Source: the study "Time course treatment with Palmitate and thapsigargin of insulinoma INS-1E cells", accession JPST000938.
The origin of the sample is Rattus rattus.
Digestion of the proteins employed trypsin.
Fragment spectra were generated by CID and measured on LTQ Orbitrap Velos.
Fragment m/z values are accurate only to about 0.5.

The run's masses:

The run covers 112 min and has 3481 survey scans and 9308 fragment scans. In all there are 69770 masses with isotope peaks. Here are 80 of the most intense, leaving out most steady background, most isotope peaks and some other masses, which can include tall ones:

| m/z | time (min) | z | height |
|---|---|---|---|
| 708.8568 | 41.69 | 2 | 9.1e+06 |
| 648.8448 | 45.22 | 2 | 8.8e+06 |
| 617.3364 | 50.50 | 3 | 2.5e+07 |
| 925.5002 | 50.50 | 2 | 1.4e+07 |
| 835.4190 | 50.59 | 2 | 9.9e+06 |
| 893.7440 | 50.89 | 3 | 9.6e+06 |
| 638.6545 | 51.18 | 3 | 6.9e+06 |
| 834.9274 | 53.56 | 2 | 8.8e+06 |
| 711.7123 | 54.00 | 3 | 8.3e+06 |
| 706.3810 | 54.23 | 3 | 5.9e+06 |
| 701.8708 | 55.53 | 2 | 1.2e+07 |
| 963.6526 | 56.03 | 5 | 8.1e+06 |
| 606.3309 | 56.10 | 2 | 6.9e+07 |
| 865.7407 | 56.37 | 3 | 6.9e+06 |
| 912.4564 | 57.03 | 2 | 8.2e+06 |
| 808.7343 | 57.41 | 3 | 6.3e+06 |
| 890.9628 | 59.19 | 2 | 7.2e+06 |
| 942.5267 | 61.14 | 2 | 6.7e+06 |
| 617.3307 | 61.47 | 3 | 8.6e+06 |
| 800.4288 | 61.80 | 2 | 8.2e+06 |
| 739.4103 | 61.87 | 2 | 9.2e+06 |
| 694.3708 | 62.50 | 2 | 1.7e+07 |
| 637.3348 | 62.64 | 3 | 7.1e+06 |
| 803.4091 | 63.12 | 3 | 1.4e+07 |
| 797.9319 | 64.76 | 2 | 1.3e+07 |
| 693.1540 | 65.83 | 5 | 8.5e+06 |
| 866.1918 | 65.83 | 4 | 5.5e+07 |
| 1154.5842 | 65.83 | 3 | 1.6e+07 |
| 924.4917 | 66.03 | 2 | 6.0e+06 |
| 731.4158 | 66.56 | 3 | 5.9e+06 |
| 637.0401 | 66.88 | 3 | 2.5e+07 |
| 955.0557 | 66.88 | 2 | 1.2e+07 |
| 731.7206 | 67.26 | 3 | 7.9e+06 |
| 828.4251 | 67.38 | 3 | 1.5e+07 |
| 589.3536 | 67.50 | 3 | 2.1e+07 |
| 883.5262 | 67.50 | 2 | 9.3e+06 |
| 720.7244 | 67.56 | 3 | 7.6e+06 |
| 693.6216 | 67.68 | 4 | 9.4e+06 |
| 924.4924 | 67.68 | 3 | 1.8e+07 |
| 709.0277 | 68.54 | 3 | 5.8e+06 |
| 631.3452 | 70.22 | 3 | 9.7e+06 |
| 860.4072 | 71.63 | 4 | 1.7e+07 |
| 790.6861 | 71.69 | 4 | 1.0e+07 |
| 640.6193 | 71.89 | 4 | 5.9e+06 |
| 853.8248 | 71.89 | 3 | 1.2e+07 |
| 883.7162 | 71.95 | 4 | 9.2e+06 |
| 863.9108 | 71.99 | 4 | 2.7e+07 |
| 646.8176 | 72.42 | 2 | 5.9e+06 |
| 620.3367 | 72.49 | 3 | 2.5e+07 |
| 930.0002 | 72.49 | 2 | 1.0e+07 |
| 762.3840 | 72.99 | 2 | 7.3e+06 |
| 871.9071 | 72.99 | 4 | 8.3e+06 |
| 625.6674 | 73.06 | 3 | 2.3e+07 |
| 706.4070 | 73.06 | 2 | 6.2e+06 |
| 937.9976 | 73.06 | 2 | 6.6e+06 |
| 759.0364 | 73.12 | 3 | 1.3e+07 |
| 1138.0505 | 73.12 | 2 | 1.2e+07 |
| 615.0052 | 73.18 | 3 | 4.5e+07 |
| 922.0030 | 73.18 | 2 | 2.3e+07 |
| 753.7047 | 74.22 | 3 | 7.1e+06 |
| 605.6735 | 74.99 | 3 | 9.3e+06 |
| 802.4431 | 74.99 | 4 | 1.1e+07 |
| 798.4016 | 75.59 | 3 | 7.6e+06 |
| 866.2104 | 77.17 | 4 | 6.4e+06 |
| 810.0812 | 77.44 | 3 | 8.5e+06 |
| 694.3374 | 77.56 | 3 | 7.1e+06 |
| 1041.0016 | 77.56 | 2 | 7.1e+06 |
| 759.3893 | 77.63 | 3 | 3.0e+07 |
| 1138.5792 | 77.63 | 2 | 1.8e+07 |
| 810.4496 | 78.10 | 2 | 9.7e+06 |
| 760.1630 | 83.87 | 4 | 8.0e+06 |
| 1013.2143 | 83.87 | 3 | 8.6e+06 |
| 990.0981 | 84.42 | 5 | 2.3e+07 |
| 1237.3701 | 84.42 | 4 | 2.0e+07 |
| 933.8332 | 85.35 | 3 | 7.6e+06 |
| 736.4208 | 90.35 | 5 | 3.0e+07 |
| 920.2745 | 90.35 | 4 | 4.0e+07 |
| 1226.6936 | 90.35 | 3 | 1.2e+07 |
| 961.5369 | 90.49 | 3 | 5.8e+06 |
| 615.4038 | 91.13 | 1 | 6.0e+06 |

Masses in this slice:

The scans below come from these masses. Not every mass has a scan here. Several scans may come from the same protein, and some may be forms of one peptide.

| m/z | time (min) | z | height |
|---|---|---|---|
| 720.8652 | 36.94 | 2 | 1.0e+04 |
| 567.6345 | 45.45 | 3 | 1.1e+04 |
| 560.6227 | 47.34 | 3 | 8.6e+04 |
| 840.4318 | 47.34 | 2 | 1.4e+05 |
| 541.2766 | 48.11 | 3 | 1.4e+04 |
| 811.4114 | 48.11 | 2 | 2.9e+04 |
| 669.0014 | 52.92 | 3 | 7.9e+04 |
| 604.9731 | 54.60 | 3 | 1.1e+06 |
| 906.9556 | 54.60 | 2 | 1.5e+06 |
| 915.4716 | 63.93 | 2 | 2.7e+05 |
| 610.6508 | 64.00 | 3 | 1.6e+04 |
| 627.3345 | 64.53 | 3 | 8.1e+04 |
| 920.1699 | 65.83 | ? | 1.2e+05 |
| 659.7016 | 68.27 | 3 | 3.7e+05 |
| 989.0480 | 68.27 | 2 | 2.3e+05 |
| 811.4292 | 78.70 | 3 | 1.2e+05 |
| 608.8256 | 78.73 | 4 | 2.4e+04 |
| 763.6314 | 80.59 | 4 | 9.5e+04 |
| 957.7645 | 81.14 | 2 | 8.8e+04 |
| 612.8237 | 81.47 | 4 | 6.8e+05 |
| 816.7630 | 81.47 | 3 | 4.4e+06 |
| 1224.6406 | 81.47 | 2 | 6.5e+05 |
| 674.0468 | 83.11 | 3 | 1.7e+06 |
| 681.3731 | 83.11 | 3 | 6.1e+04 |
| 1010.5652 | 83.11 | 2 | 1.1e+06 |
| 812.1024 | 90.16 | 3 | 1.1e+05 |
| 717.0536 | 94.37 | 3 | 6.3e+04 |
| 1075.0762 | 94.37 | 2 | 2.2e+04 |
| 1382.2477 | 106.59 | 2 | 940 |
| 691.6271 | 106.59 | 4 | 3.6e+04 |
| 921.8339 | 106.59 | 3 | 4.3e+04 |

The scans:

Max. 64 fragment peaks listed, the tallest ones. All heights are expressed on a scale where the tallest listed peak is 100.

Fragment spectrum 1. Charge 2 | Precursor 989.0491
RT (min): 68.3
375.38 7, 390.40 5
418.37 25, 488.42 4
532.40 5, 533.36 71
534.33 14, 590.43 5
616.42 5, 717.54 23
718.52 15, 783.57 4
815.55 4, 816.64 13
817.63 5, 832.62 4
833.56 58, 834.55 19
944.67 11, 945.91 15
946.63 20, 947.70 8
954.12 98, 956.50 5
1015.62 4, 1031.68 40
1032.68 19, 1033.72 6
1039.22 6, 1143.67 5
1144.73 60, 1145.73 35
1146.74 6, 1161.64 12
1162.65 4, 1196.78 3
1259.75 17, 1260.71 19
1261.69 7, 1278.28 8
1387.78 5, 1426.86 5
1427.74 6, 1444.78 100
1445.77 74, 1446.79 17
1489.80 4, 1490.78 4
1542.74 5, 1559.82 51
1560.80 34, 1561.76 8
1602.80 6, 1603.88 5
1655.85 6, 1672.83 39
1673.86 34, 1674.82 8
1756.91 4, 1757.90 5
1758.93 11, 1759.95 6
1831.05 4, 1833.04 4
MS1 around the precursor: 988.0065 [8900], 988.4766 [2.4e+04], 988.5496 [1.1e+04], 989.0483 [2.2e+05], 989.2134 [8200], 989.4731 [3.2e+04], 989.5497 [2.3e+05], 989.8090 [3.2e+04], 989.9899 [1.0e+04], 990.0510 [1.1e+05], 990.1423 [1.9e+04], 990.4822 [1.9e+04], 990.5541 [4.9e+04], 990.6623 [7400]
Best hit: [+304.2054]-IDGQDISQVTQISLR
Est. probability: 99%
Fragment matches: y13 (1444.78), y13 13C (1445.77), b2 (533.36), y10 (1144.73), b5 (833.56), y14 (1559.82), y9 (1031.68), y10 13C (1145.73), y14 13C (1560.80), b1 (418.37), y6 (717.54), b6 (946.63), b5 13C (834.55), y9 13C (1032.68), b9 (1260.71), y11 (1259.75), b2 13C (534.33), y7 (816.64), b8 (1161.64), y8 (944.67), b6 13C (947.70), y3 (375.38), b9 13C (1261.69), y13-NH3 (1427.74), b12 (1602.80), y12 (1387.78), y7 13C (817.63), a1 (390.40), y13-H2O (1426.86), b12 13C (1603.88), b8-H2O (1143.67), y5 (616.42), b3 (590.43), b8 13C (1162.65), b11 13C (1490.78), y4 (488.42), b7-H2O (1015.62), b11 (1489.80), b5-H2O (815.55)

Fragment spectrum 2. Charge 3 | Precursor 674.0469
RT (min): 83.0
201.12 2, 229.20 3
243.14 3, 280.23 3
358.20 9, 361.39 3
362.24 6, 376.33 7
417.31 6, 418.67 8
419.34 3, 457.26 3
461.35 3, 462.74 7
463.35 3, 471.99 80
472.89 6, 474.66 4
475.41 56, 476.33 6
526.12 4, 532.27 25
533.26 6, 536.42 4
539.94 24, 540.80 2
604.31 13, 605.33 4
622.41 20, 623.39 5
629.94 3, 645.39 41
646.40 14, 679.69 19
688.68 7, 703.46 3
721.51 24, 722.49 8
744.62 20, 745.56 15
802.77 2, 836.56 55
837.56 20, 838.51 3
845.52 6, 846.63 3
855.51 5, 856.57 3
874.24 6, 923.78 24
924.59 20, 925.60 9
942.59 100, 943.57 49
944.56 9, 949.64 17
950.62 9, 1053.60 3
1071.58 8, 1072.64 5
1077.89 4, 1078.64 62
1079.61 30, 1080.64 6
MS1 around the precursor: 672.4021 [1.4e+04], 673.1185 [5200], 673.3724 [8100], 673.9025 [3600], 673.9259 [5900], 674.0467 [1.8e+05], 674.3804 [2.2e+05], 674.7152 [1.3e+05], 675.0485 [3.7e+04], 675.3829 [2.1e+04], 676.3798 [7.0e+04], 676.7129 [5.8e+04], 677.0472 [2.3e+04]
Best hit: [+304.2054]-AVFVDLEPTVIDEIR
Est. probability: 99%
Fragment matches: y8 (942.59), y8++ (471.99), b7 (1078.64), b2 (475.41), b5 (836.56), y8 13C (943.57), y5 (645.39), b7 13C (1079.61), y4 (532.27), b7++ (539.94), b4 (721.51), b14++ (923.78), b5 13C (837.56), y6 (744.62), b3 (622.41), b10-H2O++ (679.69), b6 (949.64), y5 13C (646.40), b6 13C (950.62), y9 (1071.58), b4 13C (722.49), b1 (376.33), y7 (845.52), y3 (417.31), b2 13C (476.33), y4 13C (533.26), y9 13C (1072.64), b3 13C (623.39), y9++ (536.42), b9-H2O++ (629.94), y7 13C (846.63), y9-H2O (1053.60), b4-H2O (703.46)

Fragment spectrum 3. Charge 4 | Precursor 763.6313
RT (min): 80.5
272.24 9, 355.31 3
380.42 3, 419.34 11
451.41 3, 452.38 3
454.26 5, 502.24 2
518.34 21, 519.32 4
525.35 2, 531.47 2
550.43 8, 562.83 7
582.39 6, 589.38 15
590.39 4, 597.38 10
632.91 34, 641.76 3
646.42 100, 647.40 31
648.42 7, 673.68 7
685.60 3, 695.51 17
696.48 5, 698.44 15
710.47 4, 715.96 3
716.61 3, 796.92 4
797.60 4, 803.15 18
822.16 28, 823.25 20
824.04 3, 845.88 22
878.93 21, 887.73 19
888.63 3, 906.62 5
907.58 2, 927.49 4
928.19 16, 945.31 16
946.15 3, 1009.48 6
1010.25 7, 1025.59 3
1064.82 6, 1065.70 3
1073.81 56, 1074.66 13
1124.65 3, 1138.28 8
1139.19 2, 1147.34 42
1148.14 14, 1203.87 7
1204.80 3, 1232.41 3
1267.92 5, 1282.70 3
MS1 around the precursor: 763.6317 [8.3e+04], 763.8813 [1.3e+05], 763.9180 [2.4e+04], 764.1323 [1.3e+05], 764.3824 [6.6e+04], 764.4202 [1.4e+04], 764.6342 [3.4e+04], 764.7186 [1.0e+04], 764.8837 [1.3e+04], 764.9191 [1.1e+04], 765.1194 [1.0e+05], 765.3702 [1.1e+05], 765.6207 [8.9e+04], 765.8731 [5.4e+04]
Best hit: [+304.2054]-LLESLQEN[+0.9840]HFQEDEQFLGAVM[+15.9949]PR
Est. probability: 80%
Not ruled out: [+304.2054]-LLESLQ[+0.9840]ENHFQEDEQFLGAVM[+15.9949]PR, probability 5%
Fragment matches (first sequence): y6 (646.42), b15++ (1073.81), b16++ (1147.34), y6 13C (647.40), y4 (518.34), b12++ (887.73), y12-H2O++ (695.51), b13++ (945.31), y5 (589.38), y3 (419.34), y2 (272.24), b16-H2O++ (1138.28), b17++ (1203.87), b14++ (1009.48), y10++ (582.39), y8 (906.62), b19++ (1267.92), y4 13C (519.32), y5 13C (590.39), b9++ (685.60), y7++ (380.42), b2 (531.47), y8 13C (907.58)

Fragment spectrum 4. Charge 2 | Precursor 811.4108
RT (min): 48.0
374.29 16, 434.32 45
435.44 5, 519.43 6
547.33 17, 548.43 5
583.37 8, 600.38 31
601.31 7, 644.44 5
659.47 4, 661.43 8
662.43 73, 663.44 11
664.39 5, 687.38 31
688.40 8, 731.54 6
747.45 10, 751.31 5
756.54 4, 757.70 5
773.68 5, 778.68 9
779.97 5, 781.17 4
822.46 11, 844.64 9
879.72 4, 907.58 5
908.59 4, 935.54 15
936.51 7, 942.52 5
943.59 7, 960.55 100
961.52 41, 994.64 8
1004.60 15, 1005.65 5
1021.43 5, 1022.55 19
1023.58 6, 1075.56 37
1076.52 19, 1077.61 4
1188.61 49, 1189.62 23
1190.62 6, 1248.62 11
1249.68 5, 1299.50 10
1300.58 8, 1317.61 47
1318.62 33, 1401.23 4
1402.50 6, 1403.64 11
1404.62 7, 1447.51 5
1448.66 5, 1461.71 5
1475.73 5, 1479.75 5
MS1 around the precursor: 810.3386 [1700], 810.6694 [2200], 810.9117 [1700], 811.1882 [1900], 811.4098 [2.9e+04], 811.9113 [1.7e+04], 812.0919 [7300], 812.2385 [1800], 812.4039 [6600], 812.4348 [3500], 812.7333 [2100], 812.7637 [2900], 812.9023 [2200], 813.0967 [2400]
Best hit: [+304.2054]-EIDC[+57.0215]LSPEAQR
Est. probability: 99%
Fragment matches: y8 (960.55), b3 (662.43), y10 (1188.61), b1 (434.32), y8 13C (961.52), y9 (1075.56), y5 (600.38), y6 (687.38), y10 13C (1189.62), y9 13C (1076.52), b6 (1022.55), b2 (547.33), y3 (374.29), b6-H2O (1004.60), b5 (935.54), b8 (1248.62), b4 (822.46), b3 13C (663.44), y6 13C (688.40), a6 (994.64), y5-NH3 (583.37), b5 13C (936.51), y5 13C (601.31), a2 (519.43), b6 13C (1023.58), a5 (907.58), b3-H2O (644.44), y8-H2O (942.52), b1 13C (435.44), b8 13C (1249.68), b2 13C (548.43), b6-H2O 13C (1005.65)

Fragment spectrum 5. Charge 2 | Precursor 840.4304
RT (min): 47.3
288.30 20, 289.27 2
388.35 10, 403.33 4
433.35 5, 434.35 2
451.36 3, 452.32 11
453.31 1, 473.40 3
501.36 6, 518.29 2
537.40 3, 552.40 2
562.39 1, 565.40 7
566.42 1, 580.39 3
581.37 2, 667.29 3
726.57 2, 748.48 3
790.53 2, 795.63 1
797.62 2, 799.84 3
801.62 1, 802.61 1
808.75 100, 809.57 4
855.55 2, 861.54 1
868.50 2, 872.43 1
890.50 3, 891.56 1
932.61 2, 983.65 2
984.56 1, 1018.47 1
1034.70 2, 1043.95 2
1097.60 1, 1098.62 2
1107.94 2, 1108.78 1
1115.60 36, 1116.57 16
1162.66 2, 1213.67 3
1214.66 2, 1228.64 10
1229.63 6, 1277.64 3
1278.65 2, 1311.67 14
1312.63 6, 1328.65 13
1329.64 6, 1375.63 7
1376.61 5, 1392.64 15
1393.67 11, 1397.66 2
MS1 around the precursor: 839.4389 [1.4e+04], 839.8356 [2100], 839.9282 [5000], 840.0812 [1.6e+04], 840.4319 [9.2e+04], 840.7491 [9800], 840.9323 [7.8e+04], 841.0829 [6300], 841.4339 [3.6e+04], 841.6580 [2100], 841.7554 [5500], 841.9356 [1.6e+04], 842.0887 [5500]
Best hit: [+304.2054]-M[+15.9949]LPQAATEDDIR
Est. probability: 99%
Fragment matches: y10 (1115.60), y2 (288.30), y10 13C (1116.57), b10 (1392.64), b1 (452.32), b10 13C (1393.67), y11 (1228.64), b10-NH3 (1375.63), b2 (565.40), y11 13C (1229.63), b10-NH3 13C (1376.61), y3 (403.33), a2 (537.40), y8 (890.50), b9 (1277.64), y6 (748.48), y4 (518.29), y10-NH3 (1098.62), b4 (790.53), b9 13C (1278.65), b6 (932.61), b8 (1162.66), y8 13C (891.56), b1 13C (453.31), b2 13C (566.42)

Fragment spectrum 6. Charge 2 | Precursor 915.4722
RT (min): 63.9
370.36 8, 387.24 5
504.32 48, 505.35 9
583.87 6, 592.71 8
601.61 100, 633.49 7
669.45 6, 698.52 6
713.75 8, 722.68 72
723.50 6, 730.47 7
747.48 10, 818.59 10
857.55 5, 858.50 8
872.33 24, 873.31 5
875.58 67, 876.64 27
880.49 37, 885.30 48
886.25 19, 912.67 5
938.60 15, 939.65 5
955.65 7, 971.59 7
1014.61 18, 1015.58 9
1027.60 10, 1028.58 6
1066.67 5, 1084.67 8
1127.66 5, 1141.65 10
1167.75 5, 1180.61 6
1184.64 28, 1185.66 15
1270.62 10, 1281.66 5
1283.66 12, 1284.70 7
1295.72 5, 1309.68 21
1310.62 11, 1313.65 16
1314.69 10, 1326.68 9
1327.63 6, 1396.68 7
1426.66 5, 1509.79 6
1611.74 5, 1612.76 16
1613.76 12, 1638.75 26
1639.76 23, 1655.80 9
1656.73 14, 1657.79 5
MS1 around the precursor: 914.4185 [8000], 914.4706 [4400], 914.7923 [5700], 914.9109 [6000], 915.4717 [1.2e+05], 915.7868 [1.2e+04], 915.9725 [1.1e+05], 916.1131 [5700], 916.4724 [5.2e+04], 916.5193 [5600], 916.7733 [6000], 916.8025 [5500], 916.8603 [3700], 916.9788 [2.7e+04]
Best hit: [+304.2054]-ELSNHNERIEER
Est. probability: 90%
Fragment matches: b5 (885.30), b11-NH3 (1638.75), b11-NH3 13C (1639.76), b5 13C (886.25), y10 (1283.66), b11 (1655.80), b4-H2O (730.47), y11 (1396.68), a6 (971.59), b10-NH3 (1509.79), a5 (857.55)

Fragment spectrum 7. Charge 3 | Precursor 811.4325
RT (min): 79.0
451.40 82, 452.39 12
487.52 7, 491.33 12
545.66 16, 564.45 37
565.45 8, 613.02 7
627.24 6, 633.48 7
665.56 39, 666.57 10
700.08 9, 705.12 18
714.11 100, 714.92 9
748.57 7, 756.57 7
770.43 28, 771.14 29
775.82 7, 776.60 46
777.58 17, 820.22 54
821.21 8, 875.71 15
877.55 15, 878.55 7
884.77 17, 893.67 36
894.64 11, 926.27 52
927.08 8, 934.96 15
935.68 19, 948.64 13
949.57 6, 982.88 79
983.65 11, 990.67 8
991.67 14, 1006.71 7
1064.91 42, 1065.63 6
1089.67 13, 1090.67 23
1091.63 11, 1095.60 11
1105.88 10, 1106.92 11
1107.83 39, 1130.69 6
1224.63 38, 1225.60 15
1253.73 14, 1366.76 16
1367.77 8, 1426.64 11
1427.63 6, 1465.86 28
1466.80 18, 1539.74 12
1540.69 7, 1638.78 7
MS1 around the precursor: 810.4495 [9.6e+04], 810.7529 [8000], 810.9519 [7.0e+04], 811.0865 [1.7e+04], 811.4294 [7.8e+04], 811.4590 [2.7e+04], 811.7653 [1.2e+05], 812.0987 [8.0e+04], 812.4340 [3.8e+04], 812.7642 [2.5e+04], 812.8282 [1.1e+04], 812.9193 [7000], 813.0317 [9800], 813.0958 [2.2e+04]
Best hit: [+304.2054]-GTGLDEAM[+15.9949]EW[+15.9949]LVETLK[+304.2054]
Est. probability: 90%
Fragment matches: b10++ (714.11), y1 (451.40), b15-H2O++ (982.88), b12++ (820.22), b14-H2O++ (926.27), y4-H2O (776.60), y3 (665.56), b9 (1224.63), y2 (564.45), y5 (893.67), b11++ (770.43), b10-H2O++ (705.12), b13++ (884.77), b13-H2O++ or y5-H2O (875.71), b14++ (934.96), b6 (877.55), b9 13C (1225.60), b15++ (991.67), b7 (948.64), b11 (1539.74), y1 13C (452.39), b8 (1095.60), b10 (1426.64), y5 13C (894.64), y3 13C (666.57), y2 13C (565.45), b11 13C (1540.69), b9++ (613.02), y6 (1006.71), b4 (633.48), b12 (1638.78), b6 13C (878.55), b5 (748.57), b10 13C (1427.63), b7 13C (949.57)

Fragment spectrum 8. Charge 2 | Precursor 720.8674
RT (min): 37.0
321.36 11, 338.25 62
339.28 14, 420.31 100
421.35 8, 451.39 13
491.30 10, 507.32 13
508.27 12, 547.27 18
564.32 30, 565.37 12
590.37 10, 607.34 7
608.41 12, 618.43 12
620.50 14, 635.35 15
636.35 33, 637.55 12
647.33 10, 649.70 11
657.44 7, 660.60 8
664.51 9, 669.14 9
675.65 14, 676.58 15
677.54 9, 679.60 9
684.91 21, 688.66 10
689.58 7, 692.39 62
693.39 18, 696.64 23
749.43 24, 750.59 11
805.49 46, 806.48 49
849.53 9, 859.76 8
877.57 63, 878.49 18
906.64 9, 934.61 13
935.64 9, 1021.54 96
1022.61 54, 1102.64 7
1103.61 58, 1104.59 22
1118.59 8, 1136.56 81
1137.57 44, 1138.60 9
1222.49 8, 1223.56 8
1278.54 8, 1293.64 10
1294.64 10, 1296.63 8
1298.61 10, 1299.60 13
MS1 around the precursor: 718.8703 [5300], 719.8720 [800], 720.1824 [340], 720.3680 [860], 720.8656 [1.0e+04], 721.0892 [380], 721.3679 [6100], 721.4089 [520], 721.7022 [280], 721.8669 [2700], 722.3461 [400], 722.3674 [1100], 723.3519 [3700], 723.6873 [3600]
Best hit: unknown

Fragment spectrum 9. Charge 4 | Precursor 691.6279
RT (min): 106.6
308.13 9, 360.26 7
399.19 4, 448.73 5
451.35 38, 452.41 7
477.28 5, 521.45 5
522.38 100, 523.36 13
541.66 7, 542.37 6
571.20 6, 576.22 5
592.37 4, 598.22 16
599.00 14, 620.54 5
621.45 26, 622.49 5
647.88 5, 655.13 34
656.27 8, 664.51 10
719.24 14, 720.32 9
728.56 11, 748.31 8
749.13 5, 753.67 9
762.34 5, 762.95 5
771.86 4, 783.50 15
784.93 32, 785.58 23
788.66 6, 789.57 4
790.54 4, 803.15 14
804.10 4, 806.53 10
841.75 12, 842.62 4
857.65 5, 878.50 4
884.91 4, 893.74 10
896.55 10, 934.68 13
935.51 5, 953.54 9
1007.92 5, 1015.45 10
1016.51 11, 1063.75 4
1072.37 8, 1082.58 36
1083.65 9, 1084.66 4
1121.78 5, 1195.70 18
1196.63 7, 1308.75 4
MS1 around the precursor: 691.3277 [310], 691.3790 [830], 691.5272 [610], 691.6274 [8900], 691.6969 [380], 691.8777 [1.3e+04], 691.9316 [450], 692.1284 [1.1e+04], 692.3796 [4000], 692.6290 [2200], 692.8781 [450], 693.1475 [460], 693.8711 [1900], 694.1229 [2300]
Best hit: [+304.2054]-SFDELGEIIQSVYEDLVAK[+304.2054]
Est. probability: 99%
Fragment matches: y2 (522.38), y1 (451.35), b7 (1082.58), b9++ (655.13), y11++ (784.93), y3 (621.45), b8 (1195.70), b4 (783.50), b12-H2O++ (803.15), y2 13C (523.36), y14++ (934.68), y12++ (841.75), y10++ (728.56), b15++ (1015.45), b13++ (893.74), b5 (896.55), y9++ (664.51), b11-H2O++ (753.67), b7 13C (1083.65), b6 (953.54), b16++ (1072.37), y1 13C (452.41), b8 13C (1196.63), b11++ (762.34), b17++ (1121.78), y3 13C (622.49), b9 (1308.75), b5-H2O (878.50)

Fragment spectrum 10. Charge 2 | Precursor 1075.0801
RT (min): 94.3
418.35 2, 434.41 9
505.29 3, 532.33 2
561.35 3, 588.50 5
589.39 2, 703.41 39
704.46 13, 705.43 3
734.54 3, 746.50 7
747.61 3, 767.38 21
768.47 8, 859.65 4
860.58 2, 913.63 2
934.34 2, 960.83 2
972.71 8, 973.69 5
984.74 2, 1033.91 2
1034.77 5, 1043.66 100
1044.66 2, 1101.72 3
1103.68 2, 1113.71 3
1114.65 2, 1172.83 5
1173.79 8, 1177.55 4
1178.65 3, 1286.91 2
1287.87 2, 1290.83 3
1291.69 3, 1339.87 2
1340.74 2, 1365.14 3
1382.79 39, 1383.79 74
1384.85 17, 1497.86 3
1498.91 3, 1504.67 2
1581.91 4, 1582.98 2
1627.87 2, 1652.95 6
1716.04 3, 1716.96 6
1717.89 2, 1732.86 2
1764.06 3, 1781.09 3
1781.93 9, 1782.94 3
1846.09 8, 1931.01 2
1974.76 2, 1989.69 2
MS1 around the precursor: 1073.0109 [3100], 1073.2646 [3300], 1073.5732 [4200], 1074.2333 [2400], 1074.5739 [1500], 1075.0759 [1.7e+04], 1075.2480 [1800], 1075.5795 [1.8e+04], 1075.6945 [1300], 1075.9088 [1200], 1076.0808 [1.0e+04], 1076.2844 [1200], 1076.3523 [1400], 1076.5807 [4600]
Best hit: [+304.2054]-EAM[+15.9949]DPIAELLSQLSGVR
Est. probability: 99%
Fragment matches: y13 (1382.79), b4 (767.38), b1 (434.41), b4 13C (768.47), y9 (972.71), y7 (746.50), y9 13C (973.69), y11 (1172.83), y8 (859.65), b8 (1177.55), b2 (505.29), y7 13C (747.61), y10 (1101.72), y16 (1716.04), b8 13C (1178.65), b9 (1290.83), y14 (1497.86), y4 (418.35), y15-NH3 (1627.87), y8 13C (860.58)

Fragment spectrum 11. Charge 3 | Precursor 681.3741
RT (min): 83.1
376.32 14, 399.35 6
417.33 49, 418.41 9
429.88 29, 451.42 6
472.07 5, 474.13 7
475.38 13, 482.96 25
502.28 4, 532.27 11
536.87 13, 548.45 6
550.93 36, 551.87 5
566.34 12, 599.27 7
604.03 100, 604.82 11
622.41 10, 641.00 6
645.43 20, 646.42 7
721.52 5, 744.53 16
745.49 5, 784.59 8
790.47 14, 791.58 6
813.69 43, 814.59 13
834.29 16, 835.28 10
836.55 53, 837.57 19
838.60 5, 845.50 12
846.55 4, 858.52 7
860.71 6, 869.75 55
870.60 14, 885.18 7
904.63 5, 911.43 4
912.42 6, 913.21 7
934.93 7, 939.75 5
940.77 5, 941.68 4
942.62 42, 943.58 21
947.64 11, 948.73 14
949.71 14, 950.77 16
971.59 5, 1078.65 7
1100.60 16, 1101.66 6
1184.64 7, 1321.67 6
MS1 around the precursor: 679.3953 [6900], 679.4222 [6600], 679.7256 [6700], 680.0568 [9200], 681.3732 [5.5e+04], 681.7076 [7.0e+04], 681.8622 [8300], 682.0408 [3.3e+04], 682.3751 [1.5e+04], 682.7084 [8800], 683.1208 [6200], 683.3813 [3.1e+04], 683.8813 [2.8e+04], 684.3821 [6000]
Relative to scan 2, this peptide measures about 21.98 Da heavier. The peaks in common include that scan's b6, y3, y4, y5, y6, y7, y8 and y8++. Moved by the same mass, divided by the ion's charge: that scan's b7 to 1100.60, b7++ to 550.93.
Best hit: [+304.2054]-AVFVDLEPTVIDEIR with a sodium ion in place of a proton (+21.982 Da); the site is not settled
Est. probability: 90%
Fragment matches: y10++ (604.03), b5 (836.55), y3 (417.33), b12++ (813.69), y8 (942.62), b7++ (550.93), y8 13C (943.58), y5 (645.43), b5 13C (837.57), b7 (1100.60), y6 (744.53), y14++ (834.29), b1 (376.32), b6 (949.71), b2 (475.38), y7 (845.50), y4 (532.27), b3 (622.41), y3 13C (418.41), y13++ (784.59), y5 13C (646.42), b9-H2O++ (641.00), b7 13C (1101.66), y11 (1321.67), y3-H2O (399.35), y6 13C (745.49), b4 (721.52), y8++ (472.07), y7 13C (846.55)

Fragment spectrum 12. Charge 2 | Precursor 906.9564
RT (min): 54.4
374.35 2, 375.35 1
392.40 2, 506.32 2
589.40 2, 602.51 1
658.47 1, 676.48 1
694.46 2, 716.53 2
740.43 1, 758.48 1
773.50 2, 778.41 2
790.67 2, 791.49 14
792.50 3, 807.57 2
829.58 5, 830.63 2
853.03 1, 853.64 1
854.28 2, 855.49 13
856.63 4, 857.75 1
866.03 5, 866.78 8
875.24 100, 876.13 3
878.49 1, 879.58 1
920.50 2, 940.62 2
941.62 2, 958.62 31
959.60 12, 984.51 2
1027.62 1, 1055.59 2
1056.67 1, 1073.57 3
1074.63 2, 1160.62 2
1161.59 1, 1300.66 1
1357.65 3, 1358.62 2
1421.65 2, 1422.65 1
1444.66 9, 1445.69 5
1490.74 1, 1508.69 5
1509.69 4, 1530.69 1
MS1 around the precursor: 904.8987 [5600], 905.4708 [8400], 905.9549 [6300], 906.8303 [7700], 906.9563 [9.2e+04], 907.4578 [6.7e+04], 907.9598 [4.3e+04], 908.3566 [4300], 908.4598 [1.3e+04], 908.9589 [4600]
Best hit: [+304.2054]-SGGM[+15.9949]SN[+0.9840]ELNNIISR
Est. probability: 99%
Fragment matches: y8 (958.62), b6 (855.49), y8 13C (959.60), y7 (829.58), b6 13C (856.63), y9 (1073.57), y10 (1160.62), y9 13C (1074.63), y8-H2O (940.62), b7 (984.51), y7 13C (830.63), y10 13C (1161.59)

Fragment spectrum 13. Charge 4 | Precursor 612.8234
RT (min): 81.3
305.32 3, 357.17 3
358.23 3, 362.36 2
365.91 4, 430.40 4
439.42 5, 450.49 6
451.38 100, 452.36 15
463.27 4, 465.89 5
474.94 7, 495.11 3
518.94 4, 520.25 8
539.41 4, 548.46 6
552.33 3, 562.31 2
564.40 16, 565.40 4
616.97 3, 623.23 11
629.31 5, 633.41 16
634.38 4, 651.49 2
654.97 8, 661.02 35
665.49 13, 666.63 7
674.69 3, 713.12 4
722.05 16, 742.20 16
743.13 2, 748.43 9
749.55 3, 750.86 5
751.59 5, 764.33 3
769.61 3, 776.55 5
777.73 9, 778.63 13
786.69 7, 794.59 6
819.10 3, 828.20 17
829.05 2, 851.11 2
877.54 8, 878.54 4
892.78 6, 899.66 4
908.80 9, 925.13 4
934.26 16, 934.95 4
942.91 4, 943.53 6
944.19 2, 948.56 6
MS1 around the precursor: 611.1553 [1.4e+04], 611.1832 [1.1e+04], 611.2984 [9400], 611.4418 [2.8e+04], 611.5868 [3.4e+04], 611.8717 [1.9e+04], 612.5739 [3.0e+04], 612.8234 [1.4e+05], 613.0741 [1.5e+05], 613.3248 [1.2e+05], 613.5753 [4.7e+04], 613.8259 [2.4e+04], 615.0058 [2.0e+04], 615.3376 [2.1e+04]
Against scan 7, this peptide measures about 15.99 Da heavier. The peaks in common include that scan's b4, b5, b6, b7, y1, y2 and y3. Shifted by that mass, divided by the ion's charge: scan 7's b10++ to 722.05, b11++ to 778.63, b12++ to 828.20.
Best hit: [+304.2054]-GTGLDEAM[+15.9949]EW[+31.9898]LVETLK[+304.2054]
Est. probability: 85%
Fragment matches: y1 (451.38), b12++ (828.20), b10++ (722.05), b14-H2O++ (934.26), b4 (633.41), y2 (564.40), y1 13C (452.36), y3 (665.49), b11++ (778.63), y12++ (908.80), b5 (748.43), b3 (520.25), b6 (877.54), y3 13C (666.63), b7 (948.56), y4 (794.59), y4-H2O (776.55), b4 13C (634.38), y2 13C (565.40), b2 (463.27), b6 13C (878.54), b5 13C (749.55), y11++ (851.11)

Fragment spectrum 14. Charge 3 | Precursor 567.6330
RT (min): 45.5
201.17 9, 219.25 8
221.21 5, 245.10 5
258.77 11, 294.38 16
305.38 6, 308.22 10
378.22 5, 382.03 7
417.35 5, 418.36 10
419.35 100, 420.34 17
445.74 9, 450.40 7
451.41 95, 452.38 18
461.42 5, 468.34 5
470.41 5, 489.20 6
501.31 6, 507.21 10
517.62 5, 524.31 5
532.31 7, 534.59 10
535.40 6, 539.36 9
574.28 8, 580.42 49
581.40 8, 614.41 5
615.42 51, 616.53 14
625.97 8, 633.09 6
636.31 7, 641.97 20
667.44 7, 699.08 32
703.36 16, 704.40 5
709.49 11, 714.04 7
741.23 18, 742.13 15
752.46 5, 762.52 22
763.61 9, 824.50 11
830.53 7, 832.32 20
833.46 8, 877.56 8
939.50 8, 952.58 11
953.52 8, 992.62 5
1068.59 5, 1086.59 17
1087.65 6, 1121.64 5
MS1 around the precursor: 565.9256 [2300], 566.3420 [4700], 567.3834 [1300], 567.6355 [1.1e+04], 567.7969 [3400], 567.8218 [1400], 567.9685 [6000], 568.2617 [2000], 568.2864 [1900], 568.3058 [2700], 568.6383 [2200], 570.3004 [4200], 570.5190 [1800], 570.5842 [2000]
Best hit: [+304.2054]-NPVFDDEEK[+304.2054]
Est. probability: 99%
Fragment matches: b1 (419.35), y1 (451.41), b3 (615.42), y2 (580.42), b4 (762.52), y8++ (641.97), y1 13C (452.38), y6 (1086.59), b1 13C (420.34), b3 13C (616.53), y3 (709.49), y4 (824.50), b2++ (258.77), b3++ (308.22), b4 13C (763.61), y5 (939.50), b8++ (625.97), y2 13C (581.40), b5 (877.56), b4++ (382.03), y6 13C (1087.65), b7 (1121.64), y6-H2O (1068.59), b6 (992.62), y5++ (470.41)

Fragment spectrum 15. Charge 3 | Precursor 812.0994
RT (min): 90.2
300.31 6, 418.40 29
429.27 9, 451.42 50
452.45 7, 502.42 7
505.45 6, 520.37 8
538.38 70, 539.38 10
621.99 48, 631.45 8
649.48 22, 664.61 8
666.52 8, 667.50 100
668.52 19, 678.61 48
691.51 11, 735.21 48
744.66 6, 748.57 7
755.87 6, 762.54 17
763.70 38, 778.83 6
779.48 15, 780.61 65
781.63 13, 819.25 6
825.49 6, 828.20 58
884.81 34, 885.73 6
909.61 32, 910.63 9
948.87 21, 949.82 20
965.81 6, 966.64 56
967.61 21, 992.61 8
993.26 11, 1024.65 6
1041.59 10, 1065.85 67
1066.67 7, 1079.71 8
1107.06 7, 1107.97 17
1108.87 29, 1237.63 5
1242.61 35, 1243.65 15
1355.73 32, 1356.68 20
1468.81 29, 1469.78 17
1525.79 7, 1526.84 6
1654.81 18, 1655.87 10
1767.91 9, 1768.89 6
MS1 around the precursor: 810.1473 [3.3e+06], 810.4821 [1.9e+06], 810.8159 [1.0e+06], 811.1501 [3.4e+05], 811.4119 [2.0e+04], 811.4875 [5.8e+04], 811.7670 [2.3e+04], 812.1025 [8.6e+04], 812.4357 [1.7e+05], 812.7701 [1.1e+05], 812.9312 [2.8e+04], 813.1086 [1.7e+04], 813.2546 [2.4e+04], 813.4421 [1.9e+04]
Best hit: [+304.2054]-LSGEAFDW[+31.9898]LLGEIESK[+304.2054]
Est. probability: 85%
Fragment matches: y3 (667.50), y2 (538.38), y4 (780.61), b12++ (828.20), y6 (966.64), y1 (451.42), b9++ (678.61), b10++ (735.21), b8++ (621.99), y10++ or b11++ (763.70), b8 (1242.61), b13++ (884.81), y5 or b6 (909.61), b9 (1355.73), b10 (1468.81), b1 (418.40), y3-H2O (649.48), y6 13C (967.61), b14++ (948.87), b9 13C (1356.68), y3 13C (668.52), b12 (1654.81), b5 (762.54), b10 13C (1469.78), b8 13C (1243.65), y4 13C (781.63), b4 (691.51), y2 13C (539.38), b12 13C (1655.87), b13 (1767.91), b15++ (992.61), y2-H2O (520.37), y7 (1079.71), y1 13C (452.45), b2 (505.45), b13 13C (1768.89), y14++ (965.81), b7 (1024.65)

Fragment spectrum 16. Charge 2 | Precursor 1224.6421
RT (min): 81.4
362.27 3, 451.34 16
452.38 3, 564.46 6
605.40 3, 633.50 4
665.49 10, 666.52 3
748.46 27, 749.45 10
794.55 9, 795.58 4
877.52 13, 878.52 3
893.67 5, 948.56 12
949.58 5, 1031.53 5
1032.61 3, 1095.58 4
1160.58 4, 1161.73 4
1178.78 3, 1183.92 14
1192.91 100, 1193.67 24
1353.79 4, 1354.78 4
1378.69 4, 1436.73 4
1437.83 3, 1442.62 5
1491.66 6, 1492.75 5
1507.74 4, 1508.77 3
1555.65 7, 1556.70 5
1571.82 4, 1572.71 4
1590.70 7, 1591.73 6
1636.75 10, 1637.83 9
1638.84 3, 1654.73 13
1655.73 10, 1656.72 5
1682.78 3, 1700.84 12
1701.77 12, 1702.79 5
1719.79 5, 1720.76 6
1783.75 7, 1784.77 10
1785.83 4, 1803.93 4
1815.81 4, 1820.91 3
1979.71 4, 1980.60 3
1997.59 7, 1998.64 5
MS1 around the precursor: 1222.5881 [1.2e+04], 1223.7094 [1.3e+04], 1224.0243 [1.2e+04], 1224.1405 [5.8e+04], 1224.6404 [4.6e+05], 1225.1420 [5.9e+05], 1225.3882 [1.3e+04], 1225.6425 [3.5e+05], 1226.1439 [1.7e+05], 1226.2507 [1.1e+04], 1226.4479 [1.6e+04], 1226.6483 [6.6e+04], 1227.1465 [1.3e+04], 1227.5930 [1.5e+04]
The same neutral mass as scan 13, at another charge and at about the same time. The peaks in common include scan 13's b4, b5, b6, b7, y1, y2, y3 and y4.
Best hit: [+304.2054]-GTGLDEAM[+15.9949]EW[+31.9898]LVETLK[+304.2054]
Est. probability: 80%
Fragment matches: b5 (748.46), y1 (451.34), b12 (1654.73), b6 (877.52), b7 (948.56), y11 (1700.84), y11 13C (1701.77), y3 (665.49), b5 13C (749.45), b12-H2O (1636.75), b12 13C (1655.73), b12-H2O 13C (1637.83), y4 (794.55), b13 (1783.75), b11 (1555.65), y2 (564.46), b7 13C (949.58), y5 (893.67), b11 13C (1556.70), b10 (1442.62), y10 (1571.82), b4 (633.50), y12 (1815.81), y8 (1353.79), y10 13C (1572.71), y8 13C (1354.78), y4 13C (795.58), b8 (1095.58), b6 13C (878.52), y3 13C (666.52), y1 13C (452.38), b1 (362.27), a4 (605.40)

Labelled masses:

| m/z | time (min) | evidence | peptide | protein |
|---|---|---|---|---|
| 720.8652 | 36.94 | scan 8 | unlabelled | - |
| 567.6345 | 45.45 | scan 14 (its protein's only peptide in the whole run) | [+304.2054]-NPVFDDEEK[+304.2054] | Gga3 (rests on one peptide) |
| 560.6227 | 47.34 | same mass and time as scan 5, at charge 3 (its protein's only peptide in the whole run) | [+304.2054]-M[+15.9949]LPQAATEDDIR | Rbm10 (rests on one peptide) |
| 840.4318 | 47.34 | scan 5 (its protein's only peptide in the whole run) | [+304.2054]-M[+15.9949]LPQAATEDDIR | Rbm10 (rests on one peptide) |
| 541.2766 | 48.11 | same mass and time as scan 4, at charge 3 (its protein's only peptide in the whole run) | [+304.2054]-EIDC[+57.0215]LSPEAQR | Lrrfip1 (rests on one peptide) |
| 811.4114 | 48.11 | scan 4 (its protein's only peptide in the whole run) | [+304.2054]-EIDC[+57.0215]LSPEAQR | Lrrfip1 (rests on one peptide) |
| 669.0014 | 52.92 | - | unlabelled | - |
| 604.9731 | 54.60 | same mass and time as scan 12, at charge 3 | [+304.2054]-SGGM[+15.9949]SN[+0.9840]ELNNIISR | Acly |
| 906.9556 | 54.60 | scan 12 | [+304.2054]-SGGM[+15.9949]SN[+0.9840]ELNNIISR | Acly |
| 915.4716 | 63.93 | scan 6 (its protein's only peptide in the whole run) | [+304.2054]-ELSNHNERIEER | Clasp2 (rests on one peptide) |
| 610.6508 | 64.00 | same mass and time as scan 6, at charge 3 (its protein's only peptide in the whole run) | [+304.2054]-ELSNHNERIEER | Clasp2 (rests on one peptide) |
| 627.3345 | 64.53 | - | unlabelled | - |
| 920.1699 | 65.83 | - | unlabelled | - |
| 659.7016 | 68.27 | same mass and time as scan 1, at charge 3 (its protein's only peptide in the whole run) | [+304.2054]-IDGQDISQVTQISLR | Abcb6 (rests on one peptide) |
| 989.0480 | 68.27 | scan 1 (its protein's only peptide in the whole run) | [+304.2054]-IDGQDISQVTQISLR | Abcb6 (rests on one peptide) |
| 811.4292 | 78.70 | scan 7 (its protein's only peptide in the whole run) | [+304.2054]-GTGLDEAM[+15.9949]EW[+15.9949]LVETLK[+304.2054] | Arl1 (rests on one peptide) |
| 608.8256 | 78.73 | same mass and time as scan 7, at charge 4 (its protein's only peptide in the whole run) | [+304.2054]-GTGLDEAM[+15.9949]EW[+15.9949]LVETLK[+304.2054] | Arl1 (rests on one peptide) |
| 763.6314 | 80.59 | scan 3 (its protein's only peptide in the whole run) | [+304.2054]-LLESLQEN[+0.9840]HFQEDEQFLGAVM[+15.9949]PR (site uncertain) | Sephs1 (rests on one peptide) |
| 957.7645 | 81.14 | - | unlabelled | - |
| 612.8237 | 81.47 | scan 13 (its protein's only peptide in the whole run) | [+304.2054]-GTGLDEAM[+15.9949]EW[+31.9898]LVETLK[+304.2054] | Arl1 (rests on one peptide) |
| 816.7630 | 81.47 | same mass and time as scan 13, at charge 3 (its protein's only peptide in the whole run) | [+304.2054]-GTGLDEAM[+15.9949]EW[+31.9898]LVETLK[+304.2054] | Arl1 (rests on one peptide) |
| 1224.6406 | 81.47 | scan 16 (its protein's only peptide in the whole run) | [+304.2054]-GTGLDEAM[+15.9949]EW[+31.9898]LVETLK[+304.2054] (uncertain) | Arl1, if the peptide is right (rests on one peptide) |
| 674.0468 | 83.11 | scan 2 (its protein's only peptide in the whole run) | [+304.2054]-AVFVDLEPTVIDEIR | Tuba4a (rests on one peptide) |
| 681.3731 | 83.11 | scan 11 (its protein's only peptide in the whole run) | [+304.2054]-AVFVDLEPTVIDEIR plus a sodium ion in place of a proton (+21.982 Da), site not determined | Tuba4a (rests on one peptide) |
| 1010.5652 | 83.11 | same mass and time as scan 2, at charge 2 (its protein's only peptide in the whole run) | [+304.2054]-AVFVDLEPTVIDEIR | Tuba4a (rests on one peptide) |
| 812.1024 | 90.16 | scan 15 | [+304.2054]-LSGEAFDW[+31.9898]LLGEIESK[+304.2054] | Polr2a |
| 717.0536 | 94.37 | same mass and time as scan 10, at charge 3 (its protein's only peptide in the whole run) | [+304.2054]-EAM[+15.9949]DPIAELLSQLSGVR | Kcmf1 (rests on one peptide) |
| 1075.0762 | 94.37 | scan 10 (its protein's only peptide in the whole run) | [+304.2054]-EAM[+15.9949]DPIAELLSQLSGVR | Kcmf1 (rests on one peptide) |
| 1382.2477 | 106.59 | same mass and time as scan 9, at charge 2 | [+304.2054]-SFDELGEIIQSVYEDLVAK[+304.2054] | Acly |
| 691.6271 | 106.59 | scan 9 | [+304.2054]-SFDELGEIIQSVYEDLVAK[+304.2054] | Acly |
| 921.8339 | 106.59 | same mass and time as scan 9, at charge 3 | [+304.2054]-SFDELGEIIQSVYEDLVAK[+304.2054] | Acly |

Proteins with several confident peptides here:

- Scans 9 and 12: 2 peptides of ATP-citrate synthase (Acly, P16638, Rattus norvegicus). These scans cover residues 662-675 and 788-806 of its 1100 residues.